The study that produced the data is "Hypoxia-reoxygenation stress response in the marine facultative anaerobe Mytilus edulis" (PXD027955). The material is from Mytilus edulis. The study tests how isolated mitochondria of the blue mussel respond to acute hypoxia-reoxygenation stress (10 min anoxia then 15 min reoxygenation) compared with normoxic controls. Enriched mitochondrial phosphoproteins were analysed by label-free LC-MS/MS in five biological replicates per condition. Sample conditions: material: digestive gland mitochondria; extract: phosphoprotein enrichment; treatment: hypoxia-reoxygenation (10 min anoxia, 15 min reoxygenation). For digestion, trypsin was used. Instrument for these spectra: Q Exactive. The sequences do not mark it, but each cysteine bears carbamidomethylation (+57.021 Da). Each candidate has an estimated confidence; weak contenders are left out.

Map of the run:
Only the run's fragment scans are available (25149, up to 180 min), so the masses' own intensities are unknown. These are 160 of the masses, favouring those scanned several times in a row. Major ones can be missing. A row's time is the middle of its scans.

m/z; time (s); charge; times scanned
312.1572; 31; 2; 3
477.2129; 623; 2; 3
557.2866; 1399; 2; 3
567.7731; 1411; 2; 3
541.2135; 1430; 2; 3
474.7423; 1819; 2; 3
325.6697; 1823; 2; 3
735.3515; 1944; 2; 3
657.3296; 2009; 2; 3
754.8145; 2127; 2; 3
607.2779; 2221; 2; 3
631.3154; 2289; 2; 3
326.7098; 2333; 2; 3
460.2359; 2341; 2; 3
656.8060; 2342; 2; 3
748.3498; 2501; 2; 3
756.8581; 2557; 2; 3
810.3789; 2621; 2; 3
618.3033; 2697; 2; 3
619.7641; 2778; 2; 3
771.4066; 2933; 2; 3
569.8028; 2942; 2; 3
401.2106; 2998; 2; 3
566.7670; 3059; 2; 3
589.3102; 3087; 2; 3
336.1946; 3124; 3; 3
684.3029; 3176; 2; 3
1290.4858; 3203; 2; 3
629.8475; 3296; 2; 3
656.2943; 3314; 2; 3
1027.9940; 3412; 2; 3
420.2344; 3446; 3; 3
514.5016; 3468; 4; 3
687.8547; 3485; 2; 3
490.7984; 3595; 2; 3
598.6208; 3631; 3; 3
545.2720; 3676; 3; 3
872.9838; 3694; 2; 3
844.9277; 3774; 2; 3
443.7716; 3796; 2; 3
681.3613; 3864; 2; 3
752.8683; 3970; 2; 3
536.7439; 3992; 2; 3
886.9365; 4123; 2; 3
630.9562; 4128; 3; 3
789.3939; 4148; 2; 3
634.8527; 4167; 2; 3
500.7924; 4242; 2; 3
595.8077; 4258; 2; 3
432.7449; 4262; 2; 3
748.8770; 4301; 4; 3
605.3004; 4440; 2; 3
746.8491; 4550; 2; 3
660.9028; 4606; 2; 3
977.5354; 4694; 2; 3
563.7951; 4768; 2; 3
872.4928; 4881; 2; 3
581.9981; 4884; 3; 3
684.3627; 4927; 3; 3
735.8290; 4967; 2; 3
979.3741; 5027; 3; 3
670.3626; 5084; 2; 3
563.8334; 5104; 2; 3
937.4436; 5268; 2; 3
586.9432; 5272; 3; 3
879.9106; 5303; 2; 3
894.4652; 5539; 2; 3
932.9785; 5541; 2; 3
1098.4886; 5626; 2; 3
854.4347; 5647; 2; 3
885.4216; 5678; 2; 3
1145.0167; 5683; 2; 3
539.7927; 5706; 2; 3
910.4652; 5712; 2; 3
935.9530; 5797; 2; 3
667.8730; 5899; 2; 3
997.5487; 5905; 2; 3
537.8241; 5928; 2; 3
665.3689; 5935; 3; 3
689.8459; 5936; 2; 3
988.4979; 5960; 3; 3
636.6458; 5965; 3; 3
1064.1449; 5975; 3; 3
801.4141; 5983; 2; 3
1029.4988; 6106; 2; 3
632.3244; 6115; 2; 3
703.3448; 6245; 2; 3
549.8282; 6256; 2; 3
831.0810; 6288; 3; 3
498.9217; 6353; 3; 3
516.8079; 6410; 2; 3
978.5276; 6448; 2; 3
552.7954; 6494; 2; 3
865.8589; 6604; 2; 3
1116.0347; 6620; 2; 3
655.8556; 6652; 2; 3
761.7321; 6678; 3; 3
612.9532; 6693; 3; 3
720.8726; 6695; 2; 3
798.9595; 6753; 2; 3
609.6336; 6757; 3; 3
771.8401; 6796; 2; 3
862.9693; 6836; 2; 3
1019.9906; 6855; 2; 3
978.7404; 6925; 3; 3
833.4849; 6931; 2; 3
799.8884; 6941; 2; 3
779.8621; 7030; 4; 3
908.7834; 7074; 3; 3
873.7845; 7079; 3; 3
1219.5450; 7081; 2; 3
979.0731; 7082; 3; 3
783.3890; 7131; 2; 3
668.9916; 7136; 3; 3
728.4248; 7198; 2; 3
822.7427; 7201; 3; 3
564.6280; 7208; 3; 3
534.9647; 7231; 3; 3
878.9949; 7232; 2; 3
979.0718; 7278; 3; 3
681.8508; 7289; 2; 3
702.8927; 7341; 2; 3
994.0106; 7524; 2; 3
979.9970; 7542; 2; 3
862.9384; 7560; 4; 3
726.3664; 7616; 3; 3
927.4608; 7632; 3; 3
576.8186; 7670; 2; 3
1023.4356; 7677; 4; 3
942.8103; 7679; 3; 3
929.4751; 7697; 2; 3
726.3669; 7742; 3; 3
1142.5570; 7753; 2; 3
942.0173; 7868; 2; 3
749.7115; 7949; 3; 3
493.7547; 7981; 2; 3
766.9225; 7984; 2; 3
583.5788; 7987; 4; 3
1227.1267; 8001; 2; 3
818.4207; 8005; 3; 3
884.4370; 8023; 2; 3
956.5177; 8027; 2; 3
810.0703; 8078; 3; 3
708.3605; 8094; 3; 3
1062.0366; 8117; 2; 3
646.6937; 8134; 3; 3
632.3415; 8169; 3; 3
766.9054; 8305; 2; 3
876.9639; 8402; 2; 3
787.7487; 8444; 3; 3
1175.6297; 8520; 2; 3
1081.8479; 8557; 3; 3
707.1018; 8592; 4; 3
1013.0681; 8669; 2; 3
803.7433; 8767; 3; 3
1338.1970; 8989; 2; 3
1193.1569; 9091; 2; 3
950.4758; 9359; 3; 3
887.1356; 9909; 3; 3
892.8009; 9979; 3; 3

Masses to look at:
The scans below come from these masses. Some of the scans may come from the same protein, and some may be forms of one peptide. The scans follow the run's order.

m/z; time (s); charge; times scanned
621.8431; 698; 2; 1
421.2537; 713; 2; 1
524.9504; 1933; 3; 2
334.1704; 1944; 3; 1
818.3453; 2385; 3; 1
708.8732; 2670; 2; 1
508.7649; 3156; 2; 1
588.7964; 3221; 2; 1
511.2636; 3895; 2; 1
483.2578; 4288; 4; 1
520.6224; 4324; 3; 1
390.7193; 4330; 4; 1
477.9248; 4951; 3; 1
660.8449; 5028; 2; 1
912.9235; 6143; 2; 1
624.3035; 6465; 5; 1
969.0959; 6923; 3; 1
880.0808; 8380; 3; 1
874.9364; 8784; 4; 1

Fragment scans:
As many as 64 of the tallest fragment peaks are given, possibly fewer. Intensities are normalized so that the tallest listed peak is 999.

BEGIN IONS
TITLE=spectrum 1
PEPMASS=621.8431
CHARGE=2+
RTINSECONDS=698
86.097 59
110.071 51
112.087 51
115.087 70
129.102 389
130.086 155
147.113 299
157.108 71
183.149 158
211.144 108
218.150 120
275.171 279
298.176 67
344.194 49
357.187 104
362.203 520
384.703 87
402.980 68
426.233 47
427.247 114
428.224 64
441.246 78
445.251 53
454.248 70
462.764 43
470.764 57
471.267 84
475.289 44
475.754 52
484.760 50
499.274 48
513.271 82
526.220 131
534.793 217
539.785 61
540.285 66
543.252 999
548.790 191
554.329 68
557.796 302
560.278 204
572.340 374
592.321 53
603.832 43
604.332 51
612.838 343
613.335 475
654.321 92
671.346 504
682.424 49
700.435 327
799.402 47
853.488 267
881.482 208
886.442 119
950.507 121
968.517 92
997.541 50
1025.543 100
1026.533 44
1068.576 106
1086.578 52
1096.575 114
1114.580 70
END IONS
ID: RAEADKPLSGAK
Assignment confidence: secure, 99%
Other contenders: nothing close
From: Adenosylhomocysteinase (MEDL_33591, A0A8S3SIQ8)
Fragment assignments: 86.097: imm L/I; 112.087: imm R-NH3; 129.102: y1-H2O; 130.086: y1-NH3; 147.113: y1; 183.149: int PL-CO; 211.144: int PL; 218.150: y2; 275.171: y3; 298.176: int PLS; 344.194: y4-H2O; 357.187: b3; 362.203: y4; 384.703: b7²⁺; 426.233: int PLSGA; 428.224: b4; 441.246: b8²⁺; 475.289: y5; 475.754: b9-H2O²⁺; 484.760: b9²⁺; 513.271: b10²⁺; 526.220: b5-NH3; 539.785: b11-H2O²⁺; 540.285: b11-H2O²⁺ isotope; 543.252: b5; 548.790: b11²⁺; 554.329: y6-H2O; 572.340: y6; 612.838: p-H2O²⁺; 613.335: p-NH3²⁺; 654.321: b6-NH3; 671.346: b6; 682.424: y7-H2O; 700.435: y7; 853.488: a8; 881.482: b8; 950.507: b9-H2O; 968.517: b9; 997.541: a10; 1025.543: b10; 1068.576: y11-H2O; 1086.578: y11; 1096.575: b11

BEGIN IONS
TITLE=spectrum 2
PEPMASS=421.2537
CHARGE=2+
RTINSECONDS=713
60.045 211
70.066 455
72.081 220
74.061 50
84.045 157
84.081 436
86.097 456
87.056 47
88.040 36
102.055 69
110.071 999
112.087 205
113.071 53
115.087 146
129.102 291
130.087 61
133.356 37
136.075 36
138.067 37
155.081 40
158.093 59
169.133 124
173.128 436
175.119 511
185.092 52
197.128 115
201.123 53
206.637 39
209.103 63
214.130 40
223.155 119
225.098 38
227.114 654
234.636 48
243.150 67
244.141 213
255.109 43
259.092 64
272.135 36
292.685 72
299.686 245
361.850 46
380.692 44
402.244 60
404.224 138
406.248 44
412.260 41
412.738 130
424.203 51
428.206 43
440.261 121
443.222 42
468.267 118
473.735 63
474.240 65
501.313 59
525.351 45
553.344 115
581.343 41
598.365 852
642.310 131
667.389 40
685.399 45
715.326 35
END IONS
ID: SRPVINR
Assignment confidence: secure, 99%
Other contenders: nothing close
From: Choline transporter-like protein (MEDL_15764, A0A8S3R238)
Fragment assignments: 60.045: a1; 70.066: imm P; 72.081: imm V; 86.097: imm L/I; 87.056: imm N; 112.087: imm R-NH3; 158.093: y1-NH3; 169.133: int PV-CO; 175.119: y1; 197.128: int PV; 227.114: b2-NH3; 244.141: b2; 272.135: y2-NH3; 299.686: y5²⁺; 402.244: y3; 412.738: p-NH3²⁺; 440.261: b4; 501.313: y4; 525.351: a5; 553.344: b5; 581.343: y5-NH3; 598.365: y5; 667.389: b6

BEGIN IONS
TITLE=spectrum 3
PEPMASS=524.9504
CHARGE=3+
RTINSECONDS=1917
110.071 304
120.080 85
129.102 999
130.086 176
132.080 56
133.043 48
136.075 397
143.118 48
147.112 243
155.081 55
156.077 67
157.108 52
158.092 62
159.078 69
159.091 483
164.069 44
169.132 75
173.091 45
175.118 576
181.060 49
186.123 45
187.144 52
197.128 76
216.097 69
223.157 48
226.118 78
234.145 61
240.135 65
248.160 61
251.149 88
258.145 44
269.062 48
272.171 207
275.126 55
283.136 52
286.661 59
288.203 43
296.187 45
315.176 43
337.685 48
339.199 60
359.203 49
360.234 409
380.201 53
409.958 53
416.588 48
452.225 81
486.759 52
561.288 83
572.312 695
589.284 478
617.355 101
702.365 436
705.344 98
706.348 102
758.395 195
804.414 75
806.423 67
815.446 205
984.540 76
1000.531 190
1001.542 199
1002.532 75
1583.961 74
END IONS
ID: SQVHHIIWPDGKR
Assignment confidence: secure, 99%
Other contenders: nothing close
From: Adenosylhomocysteinase (MEDL_33591, A0A8S3SIQ8)
Fragment assignments: 110.071: imm H; 157.108: y1-H2O; 158.092: y1-NH3; 159.091: imm W; 175.118: y1; 186.123: int GK; 216.097: b2; 251.149: int HI; 275.126: int HH; 286.661: y5²⁺; 360.234: y3; 452.225: b4; 561.288: a5; 572.312: y5; 589.284: b5; 702.365: b6; 758.395: y6; 815.446: b7; 1001.542: b8

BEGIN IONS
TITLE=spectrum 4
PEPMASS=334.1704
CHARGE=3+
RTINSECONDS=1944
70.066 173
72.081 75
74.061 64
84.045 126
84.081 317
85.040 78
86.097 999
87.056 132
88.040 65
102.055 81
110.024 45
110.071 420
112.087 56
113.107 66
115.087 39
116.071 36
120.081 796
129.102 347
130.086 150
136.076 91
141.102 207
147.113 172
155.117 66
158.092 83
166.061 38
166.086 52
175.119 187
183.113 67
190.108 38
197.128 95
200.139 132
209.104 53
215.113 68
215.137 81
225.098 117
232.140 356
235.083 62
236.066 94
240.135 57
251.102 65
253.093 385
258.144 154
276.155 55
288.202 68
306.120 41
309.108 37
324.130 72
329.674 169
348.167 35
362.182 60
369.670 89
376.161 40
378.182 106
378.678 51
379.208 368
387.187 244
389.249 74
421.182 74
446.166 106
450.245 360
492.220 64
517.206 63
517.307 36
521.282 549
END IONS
ID: NIDHAAFGR
Assignment confidence: secure, 99%
Other contenders: nothing close
From: Adenosylhomocysteinase (MEDL_33591, A0A8S3SIQ8)
Fragment assignments: 86.097: imm L/I; 87.056: a1; 88.040: imm D; 110.071: imm H; 112.087: imm R-NH3; 120.081: imm F; 158.092: y1-NH3; 175.119: y1; 190.108: y3²⁺; 200.139: a2; 209.104: int HA; 215.113: y2-NH3; 225.098: int DH-CO; 232.140: y2; 253.093: int DH; 324.130: int DHA; 329.674: y6²⁺; 362.182: y3-NH3; 378.182: y7-H2O²⁺; 378.678: y7-NH3²⁺; 379.208: y3; 387.187: y7²⁺; 450.245: y4; 521.282: y5

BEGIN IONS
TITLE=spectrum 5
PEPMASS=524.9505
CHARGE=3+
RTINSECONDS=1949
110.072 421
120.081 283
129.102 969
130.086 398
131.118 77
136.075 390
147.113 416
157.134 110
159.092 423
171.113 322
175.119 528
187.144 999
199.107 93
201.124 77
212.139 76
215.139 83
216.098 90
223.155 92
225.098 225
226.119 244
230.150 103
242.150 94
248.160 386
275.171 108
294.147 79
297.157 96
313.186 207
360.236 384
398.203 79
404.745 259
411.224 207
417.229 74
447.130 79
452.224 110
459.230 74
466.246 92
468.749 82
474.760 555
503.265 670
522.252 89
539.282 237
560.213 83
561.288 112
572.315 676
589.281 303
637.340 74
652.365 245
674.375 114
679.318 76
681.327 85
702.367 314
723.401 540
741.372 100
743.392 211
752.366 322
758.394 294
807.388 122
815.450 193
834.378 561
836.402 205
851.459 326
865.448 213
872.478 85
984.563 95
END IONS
The same precursor as scan 3. Shared peaks include scan 3's b4, b5, b6, b7, y1, y3, y5 and y6.
ID: SQVHHIIWPDGKR
Assignment confidence: secure, 99%
Other contenders: nothing close
From: Adenosylhomocysteinase (MEDL_33591, A0A8S3SIQ8)
Fragment assignments: 110.072: imm H; 159.092: imm W; 175.119: y1; 216.098: b2; 297.157: b3-H2O; 360.236: y3; 398.203: int PDGK; 452.224: b4; 561.288: a5; 572.315: y5; 589.281: b5; 674.375: a6; 702.367: b6; 741.372: y6-NH3; 758.394: y6; 815.450: b7; 984.563: y8

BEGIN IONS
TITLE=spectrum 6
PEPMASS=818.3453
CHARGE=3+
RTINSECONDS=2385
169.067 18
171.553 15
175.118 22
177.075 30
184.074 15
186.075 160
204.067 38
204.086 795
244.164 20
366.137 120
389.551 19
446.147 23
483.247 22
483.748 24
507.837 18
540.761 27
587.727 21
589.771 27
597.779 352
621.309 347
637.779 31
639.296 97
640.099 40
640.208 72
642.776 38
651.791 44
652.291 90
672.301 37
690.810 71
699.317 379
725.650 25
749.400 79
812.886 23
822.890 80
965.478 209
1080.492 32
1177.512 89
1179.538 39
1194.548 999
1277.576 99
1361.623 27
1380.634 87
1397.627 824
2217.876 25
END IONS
ID: N(+1257.45)DSEKPWYR isolated at M+1
Assignment confidence: probable, 90%
Other contenders: nothing close
From: Guanylate cyclase (MEDL_48996, A0A8S3TZ56)
Fragment assignments: 175.118: y1; 186.075: HexNAc-H2O; 204.086: HexNAc; 366.137: HexHexNAc; 446.147: b4; 483.247: y7²⁺; 483.748: y7²⁺ isotope; 540.761: y8²⁺; 597.779: Y0²⁺; 621.309: y4; 699.317: Y1²⁺; 749.400: y5; 965.478: y7; 1080.492: y8; 1194.548: Y0; 1397.627: Y1

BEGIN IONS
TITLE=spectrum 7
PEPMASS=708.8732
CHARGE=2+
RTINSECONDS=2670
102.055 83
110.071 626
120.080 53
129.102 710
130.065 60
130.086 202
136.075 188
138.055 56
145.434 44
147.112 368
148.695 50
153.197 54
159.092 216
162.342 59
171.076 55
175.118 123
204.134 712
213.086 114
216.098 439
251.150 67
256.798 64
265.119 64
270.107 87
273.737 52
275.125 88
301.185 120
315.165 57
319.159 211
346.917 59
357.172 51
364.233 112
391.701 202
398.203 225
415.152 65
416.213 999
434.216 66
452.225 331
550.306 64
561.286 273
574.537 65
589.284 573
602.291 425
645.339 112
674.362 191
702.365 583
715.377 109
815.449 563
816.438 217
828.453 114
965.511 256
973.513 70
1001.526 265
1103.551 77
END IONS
Relative to scan 3, the neutral mass is about 156.10 Da lighter. The peaks in common include scan 3's b2, b4, b5, b6, b7 and b8. Moved by the same mass: scan 3's y3 to 204.134 (y2 here), y5 to 416.213 (y4 here), y6 to 602.291 (y5 here).
ID: SQVHHIIWPDGK
Assignment confidence: secure, 99%
Other contenders: nothing close
From: Adenosylhomocysteinase (MEDL_33591, A0A8S3SIQ8)
Fragment assignments: 110.071: imm H; 129.102: y1-H2O; 130.086: y1-NH3; 147.112: y1; 159.092: imm W; 204.134: y2; 213.086: int PD; 216.098: b2; 251.150: int HI; 270.107: int PDG; 275.125: int HH; 315.165: b3; 319.159: y3; 364.233: int HII; 398.203: y4-H2O; 416.213: y4; 434.216: b4-H2O; 452.225: b4; 561.286: a5; 589.284: b5; 602.291: y5; 702.365: b6; 715.377: y6; 815.449: b7; 828.453: y7; 965.511: y8; 1001.526: b8

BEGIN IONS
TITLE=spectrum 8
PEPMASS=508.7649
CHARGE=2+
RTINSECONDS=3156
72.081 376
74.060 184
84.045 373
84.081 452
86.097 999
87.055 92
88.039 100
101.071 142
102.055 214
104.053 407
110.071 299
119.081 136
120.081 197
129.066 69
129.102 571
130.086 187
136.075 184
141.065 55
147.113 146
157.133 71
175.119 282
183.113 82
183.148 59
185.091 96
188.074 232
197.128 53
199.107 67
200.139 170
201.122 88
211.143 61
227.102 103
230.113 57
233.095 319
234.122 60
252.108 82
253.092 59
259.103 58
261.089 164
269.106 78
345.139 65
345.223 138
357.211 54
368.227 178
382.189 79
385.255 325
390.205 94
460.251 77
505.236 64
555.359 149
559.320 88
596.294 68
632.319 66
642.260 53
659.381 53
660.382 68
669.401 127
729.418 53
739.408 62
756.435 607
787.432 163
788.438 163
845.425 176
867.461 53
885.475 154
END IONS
ID: MESNGLPLR
Assignment confidence: secure, 99%
Other contenders: nothing close
From: Guanylate cyclase (MEDL_48996, A0A8S3TZ56)
Fragment assignments: 84.045: imm E-H2O; 86.097: imm L/I; 87.055: imm N; 102.055: imm E; 104.053: imm M; 175.119: y1; 233.095: a2; 259.103: int SNG; 261.089: b2; 368.227: y3-NH3; 385.255: y3; 555.359: y5; 669.401: y6; 739.408: y7-NH3; 756.435: y7; 867.461: y8-H2O; 885.475: y8

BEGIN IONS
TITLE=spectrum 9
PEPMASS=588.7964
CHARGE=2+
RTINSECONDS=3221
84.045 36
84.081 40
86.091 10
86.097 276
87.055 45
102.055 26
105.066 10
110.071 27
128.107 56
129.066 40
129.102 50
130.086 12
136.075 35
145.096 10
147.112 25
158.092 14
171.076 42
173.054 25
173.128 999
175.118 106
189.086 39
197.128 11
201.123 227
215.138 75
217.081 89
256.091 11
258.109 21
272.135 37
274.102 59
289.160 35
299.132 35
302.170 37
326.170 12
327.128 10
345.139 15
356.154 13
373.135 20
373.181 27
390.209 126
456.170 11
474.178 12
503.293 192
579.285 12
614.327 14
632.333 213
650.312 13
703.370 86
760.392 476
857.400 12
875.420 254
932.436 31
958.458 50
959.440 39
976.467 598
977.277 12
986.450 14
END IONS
ID: SITDGAEITNR
Assignment confidence: secure, 99%
Other contenders: nothing close
From: Guanylate cyclase (MEDL_48996, A0A8S3TZ56)
Fragment assignments: 84.045: imm E-H2O; 86.097: imm L/I; 87.055: imm N; 102.055: imm E; 129.066: int GA; 158.092: y1-NH3; 173.054: int DG; 173.128: a2; 175.118: y1; 189.086: int TD-CO; 197.128: int IT-H2O; 201.123: b2; 215.138: int IT; 217.081: int TD; 256.091: int TDG-H2O; 258.109: int GAE; 272.135: y2-NH3; 274.102: int TDG; 289.160: y2; 302.170: b3; 345.139: int TDGA; 373.135: int DGAE; 373.181: y3-NH3; 390.209: y3; 503.293: y4; 614.327: y5-H2O; 632.333: y5; 703.370: y6; 760.392: y7; 857.400: y8-H2O; 875.420: y8; 958.458: y9-H2O; 959.440: y9-NH3; 976.467: y9

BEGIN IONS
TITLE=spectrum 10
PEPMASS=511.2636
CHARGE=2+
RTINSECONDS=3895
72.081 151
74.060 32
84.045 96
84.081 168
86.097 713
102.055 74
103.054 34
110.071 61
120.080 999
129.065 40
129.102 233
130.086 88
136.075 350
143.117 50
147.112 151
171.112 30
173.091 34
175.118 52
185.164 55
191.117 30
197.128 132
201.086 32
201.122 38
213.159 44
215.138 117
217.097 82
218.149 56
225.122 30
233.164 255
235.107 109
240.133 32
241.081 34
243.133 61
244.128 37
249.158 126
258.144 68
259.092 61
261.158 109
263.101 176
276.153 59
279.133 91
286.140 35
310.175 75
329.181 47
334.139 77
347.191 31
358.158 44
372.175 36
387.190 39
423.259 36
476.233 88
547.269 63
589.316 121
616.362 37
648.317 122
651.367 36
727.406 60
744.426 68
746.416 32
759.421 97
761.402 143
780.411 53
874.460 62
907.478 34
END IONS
ID: FDAVLEEAK
Assignment confidence: secure, 99%
Other contenders: nothing close
From: hydroxymethylglutaryl-CoA lyase (MEDL_30552, A0A8S3SFH5)
Fragment assignments: 72.081: imm V; 84.045: imm E-H2O; 84.081: imm K-NH3; 86.097: imm L/I; 102.055: imm E; 120.080: imm F; 129.102: y1-H2O; 130.086: y1-NH3; 143.117: int AV-CO; 147.112: y1; 171.112: int AV; 173.091: int EA-CO; 185.164: int VL-CO; 201.086: int EA; 201.122: y2-NH3; 213.159: int VL; 215.138: int LE-CO; 218.149: y2; 225.122: int LE-H2O; 235.107: a2; 241.081: int EE-H2O; 243.133: int LE; 259.092: int EE; 263.101: b2; 286.140: int DAV; 329.181: y3-H2O; 334.139: b3; 347.191: y3; 372.175: int LEE; 476.233: y4; 589.316: y5; 759.421: y7

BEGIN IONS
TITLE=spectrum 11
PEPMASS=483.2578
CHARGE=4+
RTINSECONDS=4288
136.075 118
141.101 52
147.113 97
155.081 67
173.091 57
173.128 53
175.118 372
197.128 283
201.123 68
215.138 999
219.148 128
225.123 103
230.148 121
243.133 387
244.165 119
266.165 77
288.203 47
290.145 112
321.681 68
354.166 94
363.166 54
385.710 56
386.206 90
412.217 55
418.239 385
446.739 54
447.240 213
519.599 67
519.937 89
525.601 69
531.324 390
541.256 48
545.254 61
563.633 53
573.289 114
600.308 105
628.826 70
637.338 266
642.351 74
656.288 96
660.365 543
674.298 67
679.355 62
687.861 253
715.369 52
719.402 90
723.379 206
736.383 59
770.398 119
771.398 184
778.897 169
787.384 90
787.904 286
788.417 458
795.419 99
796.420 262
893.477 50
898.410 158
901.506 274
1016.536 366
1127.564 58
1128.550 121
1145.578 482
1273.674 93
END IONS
ID: IEIEATKEDLQEIKDR
Assignment confidence: secure, 99%
Other contenders: nothing close
From: K Homology domain-containing protein (MEDL_6202, A0A8S3Q657)
Fragment assignments: 155.081: int AT-H2O; 173.091: int AT; 175.118: y1; 215.138: a2; 225.123: b2-H2O; 230.148: int TK; 243.133: b2; 266.165: y4²⁺; 290.145: y2; 321.681: y5-H2O²⁺; 385.710: y6-H2O²⁺; 386.206: y6-NH3²⁺; 418.239: y3; 525.601: y13³⁺; 531.324: y4; 573.289: y9²⁺; 628.826: y10-NH3²⁺; 637.338: y10²⁺; 642.351: y5-H2O; 660.365: y5; 679.355: y11-NH3²⁺; 687.861: y11²⁺; 723.379: y12²⁺; 771.398: y6-NH3; 778.897: y13-H2O²⁺; 787.904: y13²⁺; 788.417: y6; 901.506: y7; 1016.536: y8; 1127.564: y9-H2O; 1128.550: y9-NH3; 1145.578: y9; 1273.674: y10

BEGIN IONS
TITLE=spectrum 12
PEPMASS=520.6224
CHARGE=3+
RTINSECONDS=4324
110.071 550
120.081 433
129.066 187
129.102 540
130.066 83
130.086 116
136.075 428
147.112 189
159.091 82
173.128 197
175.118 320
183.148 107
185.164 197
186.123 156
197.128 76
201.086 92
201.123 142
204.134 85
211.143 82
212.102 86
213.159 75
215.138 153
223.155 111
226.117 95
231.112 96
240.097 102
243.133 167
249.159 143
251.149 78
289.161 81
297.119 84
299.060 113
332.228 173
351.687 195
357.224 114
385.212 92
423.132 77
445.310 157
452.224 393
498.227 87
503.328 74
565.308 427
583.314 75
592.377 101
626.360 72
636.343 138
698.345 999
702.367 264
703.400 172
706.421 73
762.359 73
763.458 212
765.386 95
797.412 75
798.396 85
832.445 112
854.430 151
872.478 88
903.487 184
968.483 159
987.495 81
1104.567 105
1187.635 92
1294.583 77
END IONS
ID: SLRPEDVGNFIGKK
Assignment confidence: secure, 98%
Other contenders: nothing close
From: K Homology domain-containing protein (MEDL_6202, A0A8S3Q657)
Fragment assignments: 120.081: imm F; 129.102: y1-H2O; 130.086: y1-NH3; 147.112: y1; 173.128: a2; 201.123: b2; 332.228: y3; 357.224: b3; 445.310: y4; 498.227: int RPED; 565.308: b5-H2O; 583.314: b5; 592.377: y5; 698.345: b6; 706.421: y6; 797.412: b7; 854.430: b8; 968.483: b9

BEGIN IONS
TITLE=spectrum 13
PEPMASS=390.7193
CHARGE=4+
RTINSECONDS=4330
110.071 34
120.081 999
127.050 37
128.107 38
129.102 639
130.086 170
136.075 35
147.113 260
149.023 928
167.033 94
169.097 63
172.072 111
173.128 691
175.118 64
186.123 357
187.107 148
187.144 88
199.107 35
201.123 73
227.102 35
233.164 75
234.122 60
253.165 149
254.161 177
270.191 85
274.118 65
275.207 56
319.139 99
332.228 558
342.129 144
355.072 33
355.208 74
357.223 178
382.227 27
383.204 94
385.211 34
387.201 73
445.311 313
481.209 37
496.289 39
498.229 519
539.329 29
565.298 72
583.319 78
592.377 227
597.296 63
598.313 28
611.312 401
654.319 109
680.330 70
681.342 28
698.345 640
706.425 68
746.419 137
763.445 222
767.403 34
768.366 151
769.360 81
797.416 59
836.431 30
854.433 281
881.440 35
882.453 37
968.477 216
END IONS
The same neutral mass as scan 12, in a different charge state and at about the same time. Shared peaks include scan 12's b7, b8, b9, y1, y3, y4, y5 and y6.
ID: SLRPEDVGNFIGKK
Assignment confidence: secure, 99%
Other contenders: nothing close
From: K Homology domain-containing protein (MEDL_6202, A0A8S3Q657)
Fragment assignments: 120.081: imm F; 129.102: y1-H2O; 130.086: y1-NH3; 147.113: y1; 172.072: int GN; 173.128: a2; 186.123: int GK; 199.107: int PE-CO; 201.123: b2; 227.102: int PE; 254.161: int RP; 270.191: int LR; 275.207: y2; 319.139: int GNF; 332.228: y3; 342.129: int PED; 357.223: b3; 382.227: y7²⁺; 383.204: int RPE; 445.311: y4; 496.289: int LRPE; 498.229: int RPED; 583.319: b5; 592.377: y5; 680.330: b6-H2O; 698.345: b6; 706.425: y6; 746.419: y7-NH3; 763.445: y7; 797.416: b7; 836.431: b8-H2O; 854.433: b8; 968.477: b9

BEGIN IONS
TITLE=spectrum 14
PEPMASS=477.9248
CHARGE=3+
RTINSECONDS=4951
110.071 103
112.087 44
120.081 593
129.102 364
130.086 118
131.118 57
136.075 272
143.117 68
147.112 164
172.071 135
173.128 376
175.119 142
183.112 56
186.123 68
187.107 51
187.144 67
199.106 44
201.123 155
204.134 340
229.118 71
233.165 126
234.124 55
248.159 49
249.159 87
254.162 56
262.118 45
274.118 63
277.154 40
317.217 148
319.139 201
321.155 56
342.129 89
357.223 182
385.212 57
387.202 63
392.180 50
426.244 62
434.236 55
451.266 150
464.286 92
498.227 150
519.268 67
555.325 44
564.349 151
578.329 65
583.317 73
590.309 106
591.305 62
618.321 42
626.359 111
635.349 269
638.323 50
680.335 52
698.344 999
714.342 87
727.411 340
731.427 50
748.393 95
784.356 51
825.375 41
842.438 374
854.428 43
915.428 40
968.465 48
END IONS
Against scan 12, the neutral mass is about 128.09 Da lighter. The peaks in common include that scan's b2, b3, b5, b6, b8 and y1. Moved by the same mass: that scan's y3 to 204.134 (y2 here), y4 to 317.217 (y3 here), y5 to 464.286 (y4 here), y6 to 578.329 (y5 here).
ID: SLRPEDVGNFIGK
Assignment confidence: secure, 99%
Other contenders: nothing close
From: K Homology domain-containing protein (MEDL_6202, A0A8S3Q657)
Fragment assignments: 112.087: imm R-NH3; 120.081: imm F; 129.102: y1-H2O; 130.086: y1-NH3; 147.112: y1; 172.071: int GN; 173.128: a2; 183.112: b2-H2O; 186.123: y2-H2O; 187.107: y2-NH3; 201.123: b2; 204.134: y2; 234.124: int NF-CO; 254.162: int RP; 262.118: int NF; 317.217: y3; 319.139: int GNF; 342.129: int PED; 357.223: b3; 464.286: y4; 498.227: int RPED; 555.325: a5; 578.329: y5; 583.317: b5; 618.321: y6-NH3; 635.349: y6; 680.335: b6-H2O; 698.344: b6; 854.428: b8

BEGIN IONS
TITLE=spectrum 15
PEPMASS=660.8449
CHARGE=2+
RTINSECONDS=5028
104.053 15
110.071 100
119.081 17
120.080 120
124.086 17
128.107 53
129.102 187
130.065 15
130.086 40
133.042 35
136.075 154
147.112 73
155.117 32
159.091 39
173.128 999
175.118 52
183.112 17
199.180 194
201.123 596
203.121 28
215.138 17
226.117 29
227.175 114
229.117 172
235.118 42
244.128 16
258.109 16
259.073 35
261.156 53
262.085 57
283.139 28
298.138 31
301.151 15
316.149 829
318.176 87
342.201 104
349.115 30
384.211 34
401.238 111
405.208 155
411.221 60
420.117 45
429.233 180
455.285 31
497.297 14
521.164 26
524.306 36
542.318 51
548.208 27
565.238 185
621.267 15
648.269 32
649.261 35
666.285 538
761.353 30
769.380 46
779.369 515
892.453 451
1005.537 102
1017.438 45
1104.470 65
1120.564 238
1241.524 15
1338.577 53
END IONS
ID: SIDILITCSGNK
Assignment confidence: secure, 99%
Other contenders: nothing close
From: Adenosylhomocysteinase (MEDL_33591, A0A8S3SIQ8)
Fragment assignments: 129.102: y1-H2O; 130.086: y1-NH3; 133.042: imm C(cam); 147.112: y1; 173.128: a2; 183.112: b2-H2O; 199.180: int IL-CO; 201.123: b2; 215.138: int IT; 227.175: int IL; 229.117: int ID; 244.128: y2-NH3; 261.156: y2; 262.085: int TC; 298.138: b3-H2O; 301.151: y3-NH3; 316.149: b3; 318.176: y3; 342.201: int IDI; 349.115: int TCS; 401.238: a4; 405.208: y4; 411.221: b4-H2O; 429.233: b4; 455.285: int IDIL; 524.306: b5-H2O; 542.318: b5; 548.208: y5-NH3; 565.238: y5; 648.269: y6-H2O; 649.261: y6-NH3; 666.285: y6; 761.353: y7-H2O; 779.369: y7; 892.453: y8; 1005.537: y9; 1120.564: y10

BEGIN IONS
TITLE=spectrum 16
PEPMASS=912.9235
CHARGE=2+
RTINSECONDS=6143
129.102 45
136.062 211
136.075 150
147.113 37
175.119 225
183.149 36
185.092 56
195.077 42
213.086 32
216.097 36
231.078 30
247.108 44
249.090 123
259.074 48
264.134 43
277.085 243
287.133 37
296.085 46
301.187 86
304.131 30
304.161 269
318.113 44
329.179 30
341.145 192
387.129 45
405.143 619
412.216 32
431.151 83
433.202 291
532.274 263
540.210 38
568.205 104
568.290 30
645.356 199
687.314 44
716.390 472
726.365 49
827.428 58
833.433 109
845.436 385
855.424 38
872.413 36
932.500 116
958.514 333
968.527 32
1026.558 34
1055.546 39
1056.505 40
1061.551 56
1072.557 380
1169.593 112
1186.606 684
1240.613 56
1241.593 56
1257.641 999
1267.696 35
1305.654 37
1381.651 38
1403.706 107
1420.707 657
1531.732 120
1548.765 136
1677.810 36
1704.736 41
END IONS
ID: M(+15.99)EQYANNLEALVEER
Assignment confidence: secure, 99%
Other contenders: nothing close
From: Guanylate cyclase (MEDL_48996, A0A8S3TZ56)
Fragment assignments: 136.075: imm Y; 175.119: y1; 213.086: b2-CH4SO; 249.090: a2; 259.074: b2-H2O; 277.085: b2; 287.133: y2-NH3; 304.161: y2; 341.145: b3-CH4SO; 387.129: b3-H2O; 405.143: b3; 433.202: y3; 532.274: y4; 540.210: a4; 568.205: b4; 645.356: y5; 716.390: y6; 827.428: y7-H2O; 845.436: y7; 958.514: y8; 1055.546: y9-NH3; 1072.557: y9; 1186.606: y10; 1240.613: y11-NH3; 1257.641: y11; 1420.707: y12; 1531.732: y13-NH3; 1548.765: y13; 1677.810: y14

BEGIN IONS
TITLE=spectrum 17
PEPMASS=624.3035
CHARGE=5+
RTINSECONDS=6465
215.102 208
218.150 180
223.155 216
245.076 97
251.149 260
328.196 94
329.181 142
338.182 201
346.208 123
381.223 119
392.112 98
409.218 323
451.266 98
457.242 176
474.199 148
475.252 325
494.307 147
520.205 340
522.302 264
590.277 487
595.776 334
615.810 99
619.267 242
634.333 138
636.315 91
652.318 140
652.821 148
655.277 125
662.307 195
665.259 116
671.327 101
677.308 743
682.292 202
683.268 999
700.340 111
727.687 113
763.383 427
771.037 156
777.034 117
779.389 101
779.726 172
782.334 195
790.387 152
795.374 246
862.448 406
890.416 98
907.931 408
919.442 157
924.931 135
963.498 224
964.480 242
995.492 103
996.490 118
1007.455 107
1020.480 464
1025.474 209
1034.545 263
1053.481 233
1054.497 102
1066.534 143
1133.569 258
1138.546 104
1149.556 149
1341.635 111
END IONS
ID: KM(+15.99)DEYVASLHLPNFDAHLTELSDEQAK
Assignment confidence: secure, 99%
Other contenders: nothing close
From: Adenosylhomocysteinase (MEDL_33591, A0A8S3SIQ8)
Fragment assignments: 218.150: y2; 223.155: int LH-CO; 245.076: int DE; 251.149: int LH; 328.196: y3-H2O; 329.181: y3-NH3; 338.182: int SLH; 346.208: y3; 392.112: int M(+15.99)DE; 409.218: int ASLH; 451.266: int SLHL; 457.242: y4-H2O; 474.199: int PNFD; 475.252: y4; 520.205: b4; 590.277: y5; 595.776: b10²⁺; 619.267: b5-CH4SO; 652.318: b11²⁺; 652.821: b11²⁺ isotope; 655.277: a5; 662.307: b17³⁺; 665.259: b5-H2O; 671.327: y12²⁺; 677.308: y6; 682.292: int PNFDAH; 683.268: b5; 779.389: y21³⁺; 779.726: y21³⁺ isotope; 782.334: b6; 790.387: y7; 907.931: y16²⁺; 919.442: y8; 964.480: y17²⁺; 1020.480: y9; 1053.481: b9; 1133.569: y10

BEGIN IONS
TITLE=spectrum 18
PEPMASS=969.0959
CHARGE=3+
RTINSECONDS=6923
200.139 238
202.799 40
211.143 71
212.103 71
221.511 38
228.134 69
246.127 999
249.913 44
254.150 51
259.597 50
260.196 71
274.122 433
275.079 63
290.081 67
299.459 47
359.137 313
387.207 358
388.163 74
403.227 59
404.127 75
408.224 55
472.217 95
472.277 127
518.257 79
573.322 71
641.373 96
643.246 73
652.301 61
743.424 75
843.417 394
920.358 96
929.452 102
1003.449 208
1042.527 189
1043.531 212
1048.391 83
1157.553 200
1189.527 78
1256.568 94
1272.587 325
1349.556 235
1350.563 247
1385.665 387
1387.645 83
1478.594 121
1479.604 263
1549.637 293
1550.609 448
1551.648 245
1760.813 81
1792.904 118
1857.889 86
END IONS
ID: CINCEGWQPNM(+15.99)ILDDGGDATHLMLK isolated at M+1
Assignment confidence: uncertain, 50%
Other contenders: CINCEGWQPN(+0.98)M(+15.99)ILDDGGDATHLMLK (outside chance, 35%)
From: Adenosylhomocysteinase (MEDL_33591, A0A8S3SIQ8)
Fragment assignments under the best match: 246.127: a2; 260.196: y2; 274.122: b2; 359.137: int PNM(+15.99); 388.163: b3; 472.217: int PNM(+15.99)I; 641.373: y5; 1042.527: y10; 1043.531: y10 isotope; 1048.391: b8; 1157.553: y11; 1272.587: y12; 1385.665: y13

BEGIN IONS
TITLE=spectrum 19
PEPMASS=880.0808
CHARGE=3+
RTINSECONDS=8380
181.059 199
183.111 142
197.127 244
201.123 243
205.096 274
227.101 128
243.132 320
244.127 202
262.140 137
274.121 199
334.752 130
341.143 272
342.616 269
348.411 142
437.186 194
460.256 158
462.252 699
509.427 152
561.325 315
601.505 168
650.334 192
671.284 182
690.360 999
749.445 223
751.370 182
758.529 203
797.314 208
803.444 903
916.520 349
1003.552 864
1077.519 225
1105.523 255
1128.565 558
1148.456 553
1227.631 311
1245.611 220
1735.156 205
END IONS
ID: FGFSDDIHDNPENFSLIEVSLDK
Assignment confidence: probable, 90%
Other contenders: nothing close
From: Diacylglycerol kinase (MEDL_54357, A0A8S3UFB3)
Fragment assignments: 183.111: int SL-H2O; 201.123: int SL; 205.096: b2; 227.101: int PE; 243.132: int IE; 244.127: y2-H2O; 262.140: y2; 341.143: int NPE; 462.252: y4; 561.325: y5; 690.360: y6; 803.444: y7; 916.520: y8; 1003.552: y9; 1148.456: b10

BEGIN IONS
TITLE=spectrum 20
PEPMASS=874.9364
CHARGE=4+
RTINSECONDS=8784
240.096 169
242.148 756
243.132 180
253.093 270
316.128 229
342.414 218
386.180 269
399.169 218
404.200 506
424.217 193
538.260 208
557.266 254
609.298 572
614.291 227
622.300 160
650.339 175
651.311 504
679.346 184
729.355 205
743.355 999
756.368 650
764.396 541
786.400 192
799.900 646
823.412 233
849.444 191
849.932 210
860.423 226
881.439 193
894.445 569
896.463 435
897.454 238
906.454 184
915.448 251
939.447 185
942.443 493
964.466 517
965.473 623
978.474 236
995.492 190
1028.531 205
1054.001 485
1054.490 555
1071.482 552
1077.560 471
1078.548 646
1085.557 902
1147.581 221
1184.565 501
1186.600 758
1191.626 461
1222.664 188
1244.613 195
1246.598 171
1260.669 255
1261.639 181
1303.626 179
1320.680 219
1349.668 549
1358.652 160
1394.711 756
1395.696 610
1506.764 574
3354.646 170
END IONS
ID: THFIDKDTGVELELVEQM(+15.99)PLLEWFANNYK isolated at M+1
Assignment confidence: probable, 90%
Other contenders: THFIDKDTGVELELVEQ(+0.98)M(+15.99)PLLEWFANNYK (outside chance, 5%)
From: Eukaryotic peptide chain release factor subunit 1 (MEDL_37556, A0A8S3STS9)
Fragment assignments under the best match: 386.180: b3; 424.217: y3; 538.260: y4; 609.298: y5; 614.291: b5; 622.300: b11²⁺; 743.355: b13²⁺; 756.368: y6; 799.900: b14²⁺; 849.444: b15²⁺; 942.443: y7; 1071.482: y8; 1147.581: b20-H2O²⁺; 1184.565: y9; 1394.711: y11

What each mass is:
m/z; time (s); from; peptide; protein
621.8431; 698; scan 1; RAEADKPLSGAK; Adenosylhomocysteinase (A0A8S3SIQ8)
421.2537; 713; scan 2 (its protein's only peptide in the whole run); SRPVINR; Choline transporter-like protein (A0A8S3R238) (rests on one peptide)
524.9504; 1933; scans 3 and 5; SQVHHIIWPDGKR; Adenosylhomocysteinase (A0A8S3SIQ8)
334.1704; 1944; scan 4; NIDHAAFGR; Adenosylhomocysteinase (A0A8S3SIQ8)
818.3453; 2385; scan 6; N(+1257.45)DSEKPWYR isolated at M+1; Guanylate cyclase (A0A8S3TZ56)
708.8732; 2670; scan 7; SQVHHIIWPDGK; Adenosylhomocysteinase (A0A8S3SIQ8)
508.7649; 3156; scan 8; MESNGLPLR; Guanylate cyclase (A0A8S3TZ56)
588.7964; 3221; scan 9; SITDGAEITNR; Guanylate cyclase (A0A8S3TZ56)
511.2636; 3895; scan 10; FDAVLEEAK; hydroxymethylglutaryl-CoA lyase (A0A8S3SFH5)
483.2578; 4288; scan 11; IEIEATKEDLQEIKDR; K Homology domain-containing protein (A0A8S3Q657)
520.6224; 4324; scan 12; SLRPEDVGNFIGKK; K Homology domain-containing protein (A0A8S3Q657)
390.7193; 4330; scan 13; SLRPEDVGNFIGKK; K Homology domain-containing protein (A0A8S3Q657)
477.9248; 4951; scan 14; SLRPEDVGNFIGK; K Homology domain-containing protein (A0A8S3Q657)
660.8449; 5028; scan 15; SIDILITCSGNK; Adenosylhomocysteinase (A0A8S3SIQ8)
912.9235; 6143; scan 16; M(+15.99)EQYANNLEALVEER; Guanylate cyclase (A0A8S3TZ56)
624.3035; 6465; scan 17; KM(+15.99)DEYVASLHLPNFDAHLTELSDEQAK; Adenosylhomocysteinase (A0A8S3SIQ8)
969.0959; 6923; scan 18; CINCEGWQPNM(+15.99)ILDDGGDATHLMLK isolated at M+1 (uncertain); Adenosylhomocysteinase (A0A8S3SIQ8)
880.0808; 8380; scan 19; FGFSDDIHDNPENFSLIEVSLDK; Diacylglycerol kinase (A0A8S3UFB3)
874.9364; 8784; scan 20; THFIDKDTGVELELVEQM(+15.99)PLLEWFANNYK isolated at M+1; Eukaryotic peptide chain release factor subunit 1 (A0A8S3STS9)

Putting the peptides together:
- Scans 1, 3, 4, 5, 7, 15, 17 and 18: 7 peptides of Adenosylhomocysteinase (MEDL_33591, A0A8S3SIQ8). These scans cover residues 32-40, 59-70, 138-162, 289-300, 344-356 and 410-436 of its 453 residues.
- Scans 6, 8, 9 and 16: 4 peptides of Guanylate cyclase (MEDL_48996, A0A8S3TZ56). These scans cover residues 266-274, 357-367, 820-834 and 1005-1013 of its 1066 residues.
- Scans 11, 12, 13 and 14: 3 peptides of K Homology domain-containing protein (MEDL_6202, A0A8S3Q657). These scans cover residues 185-198 and 225-240 of its 310 residues.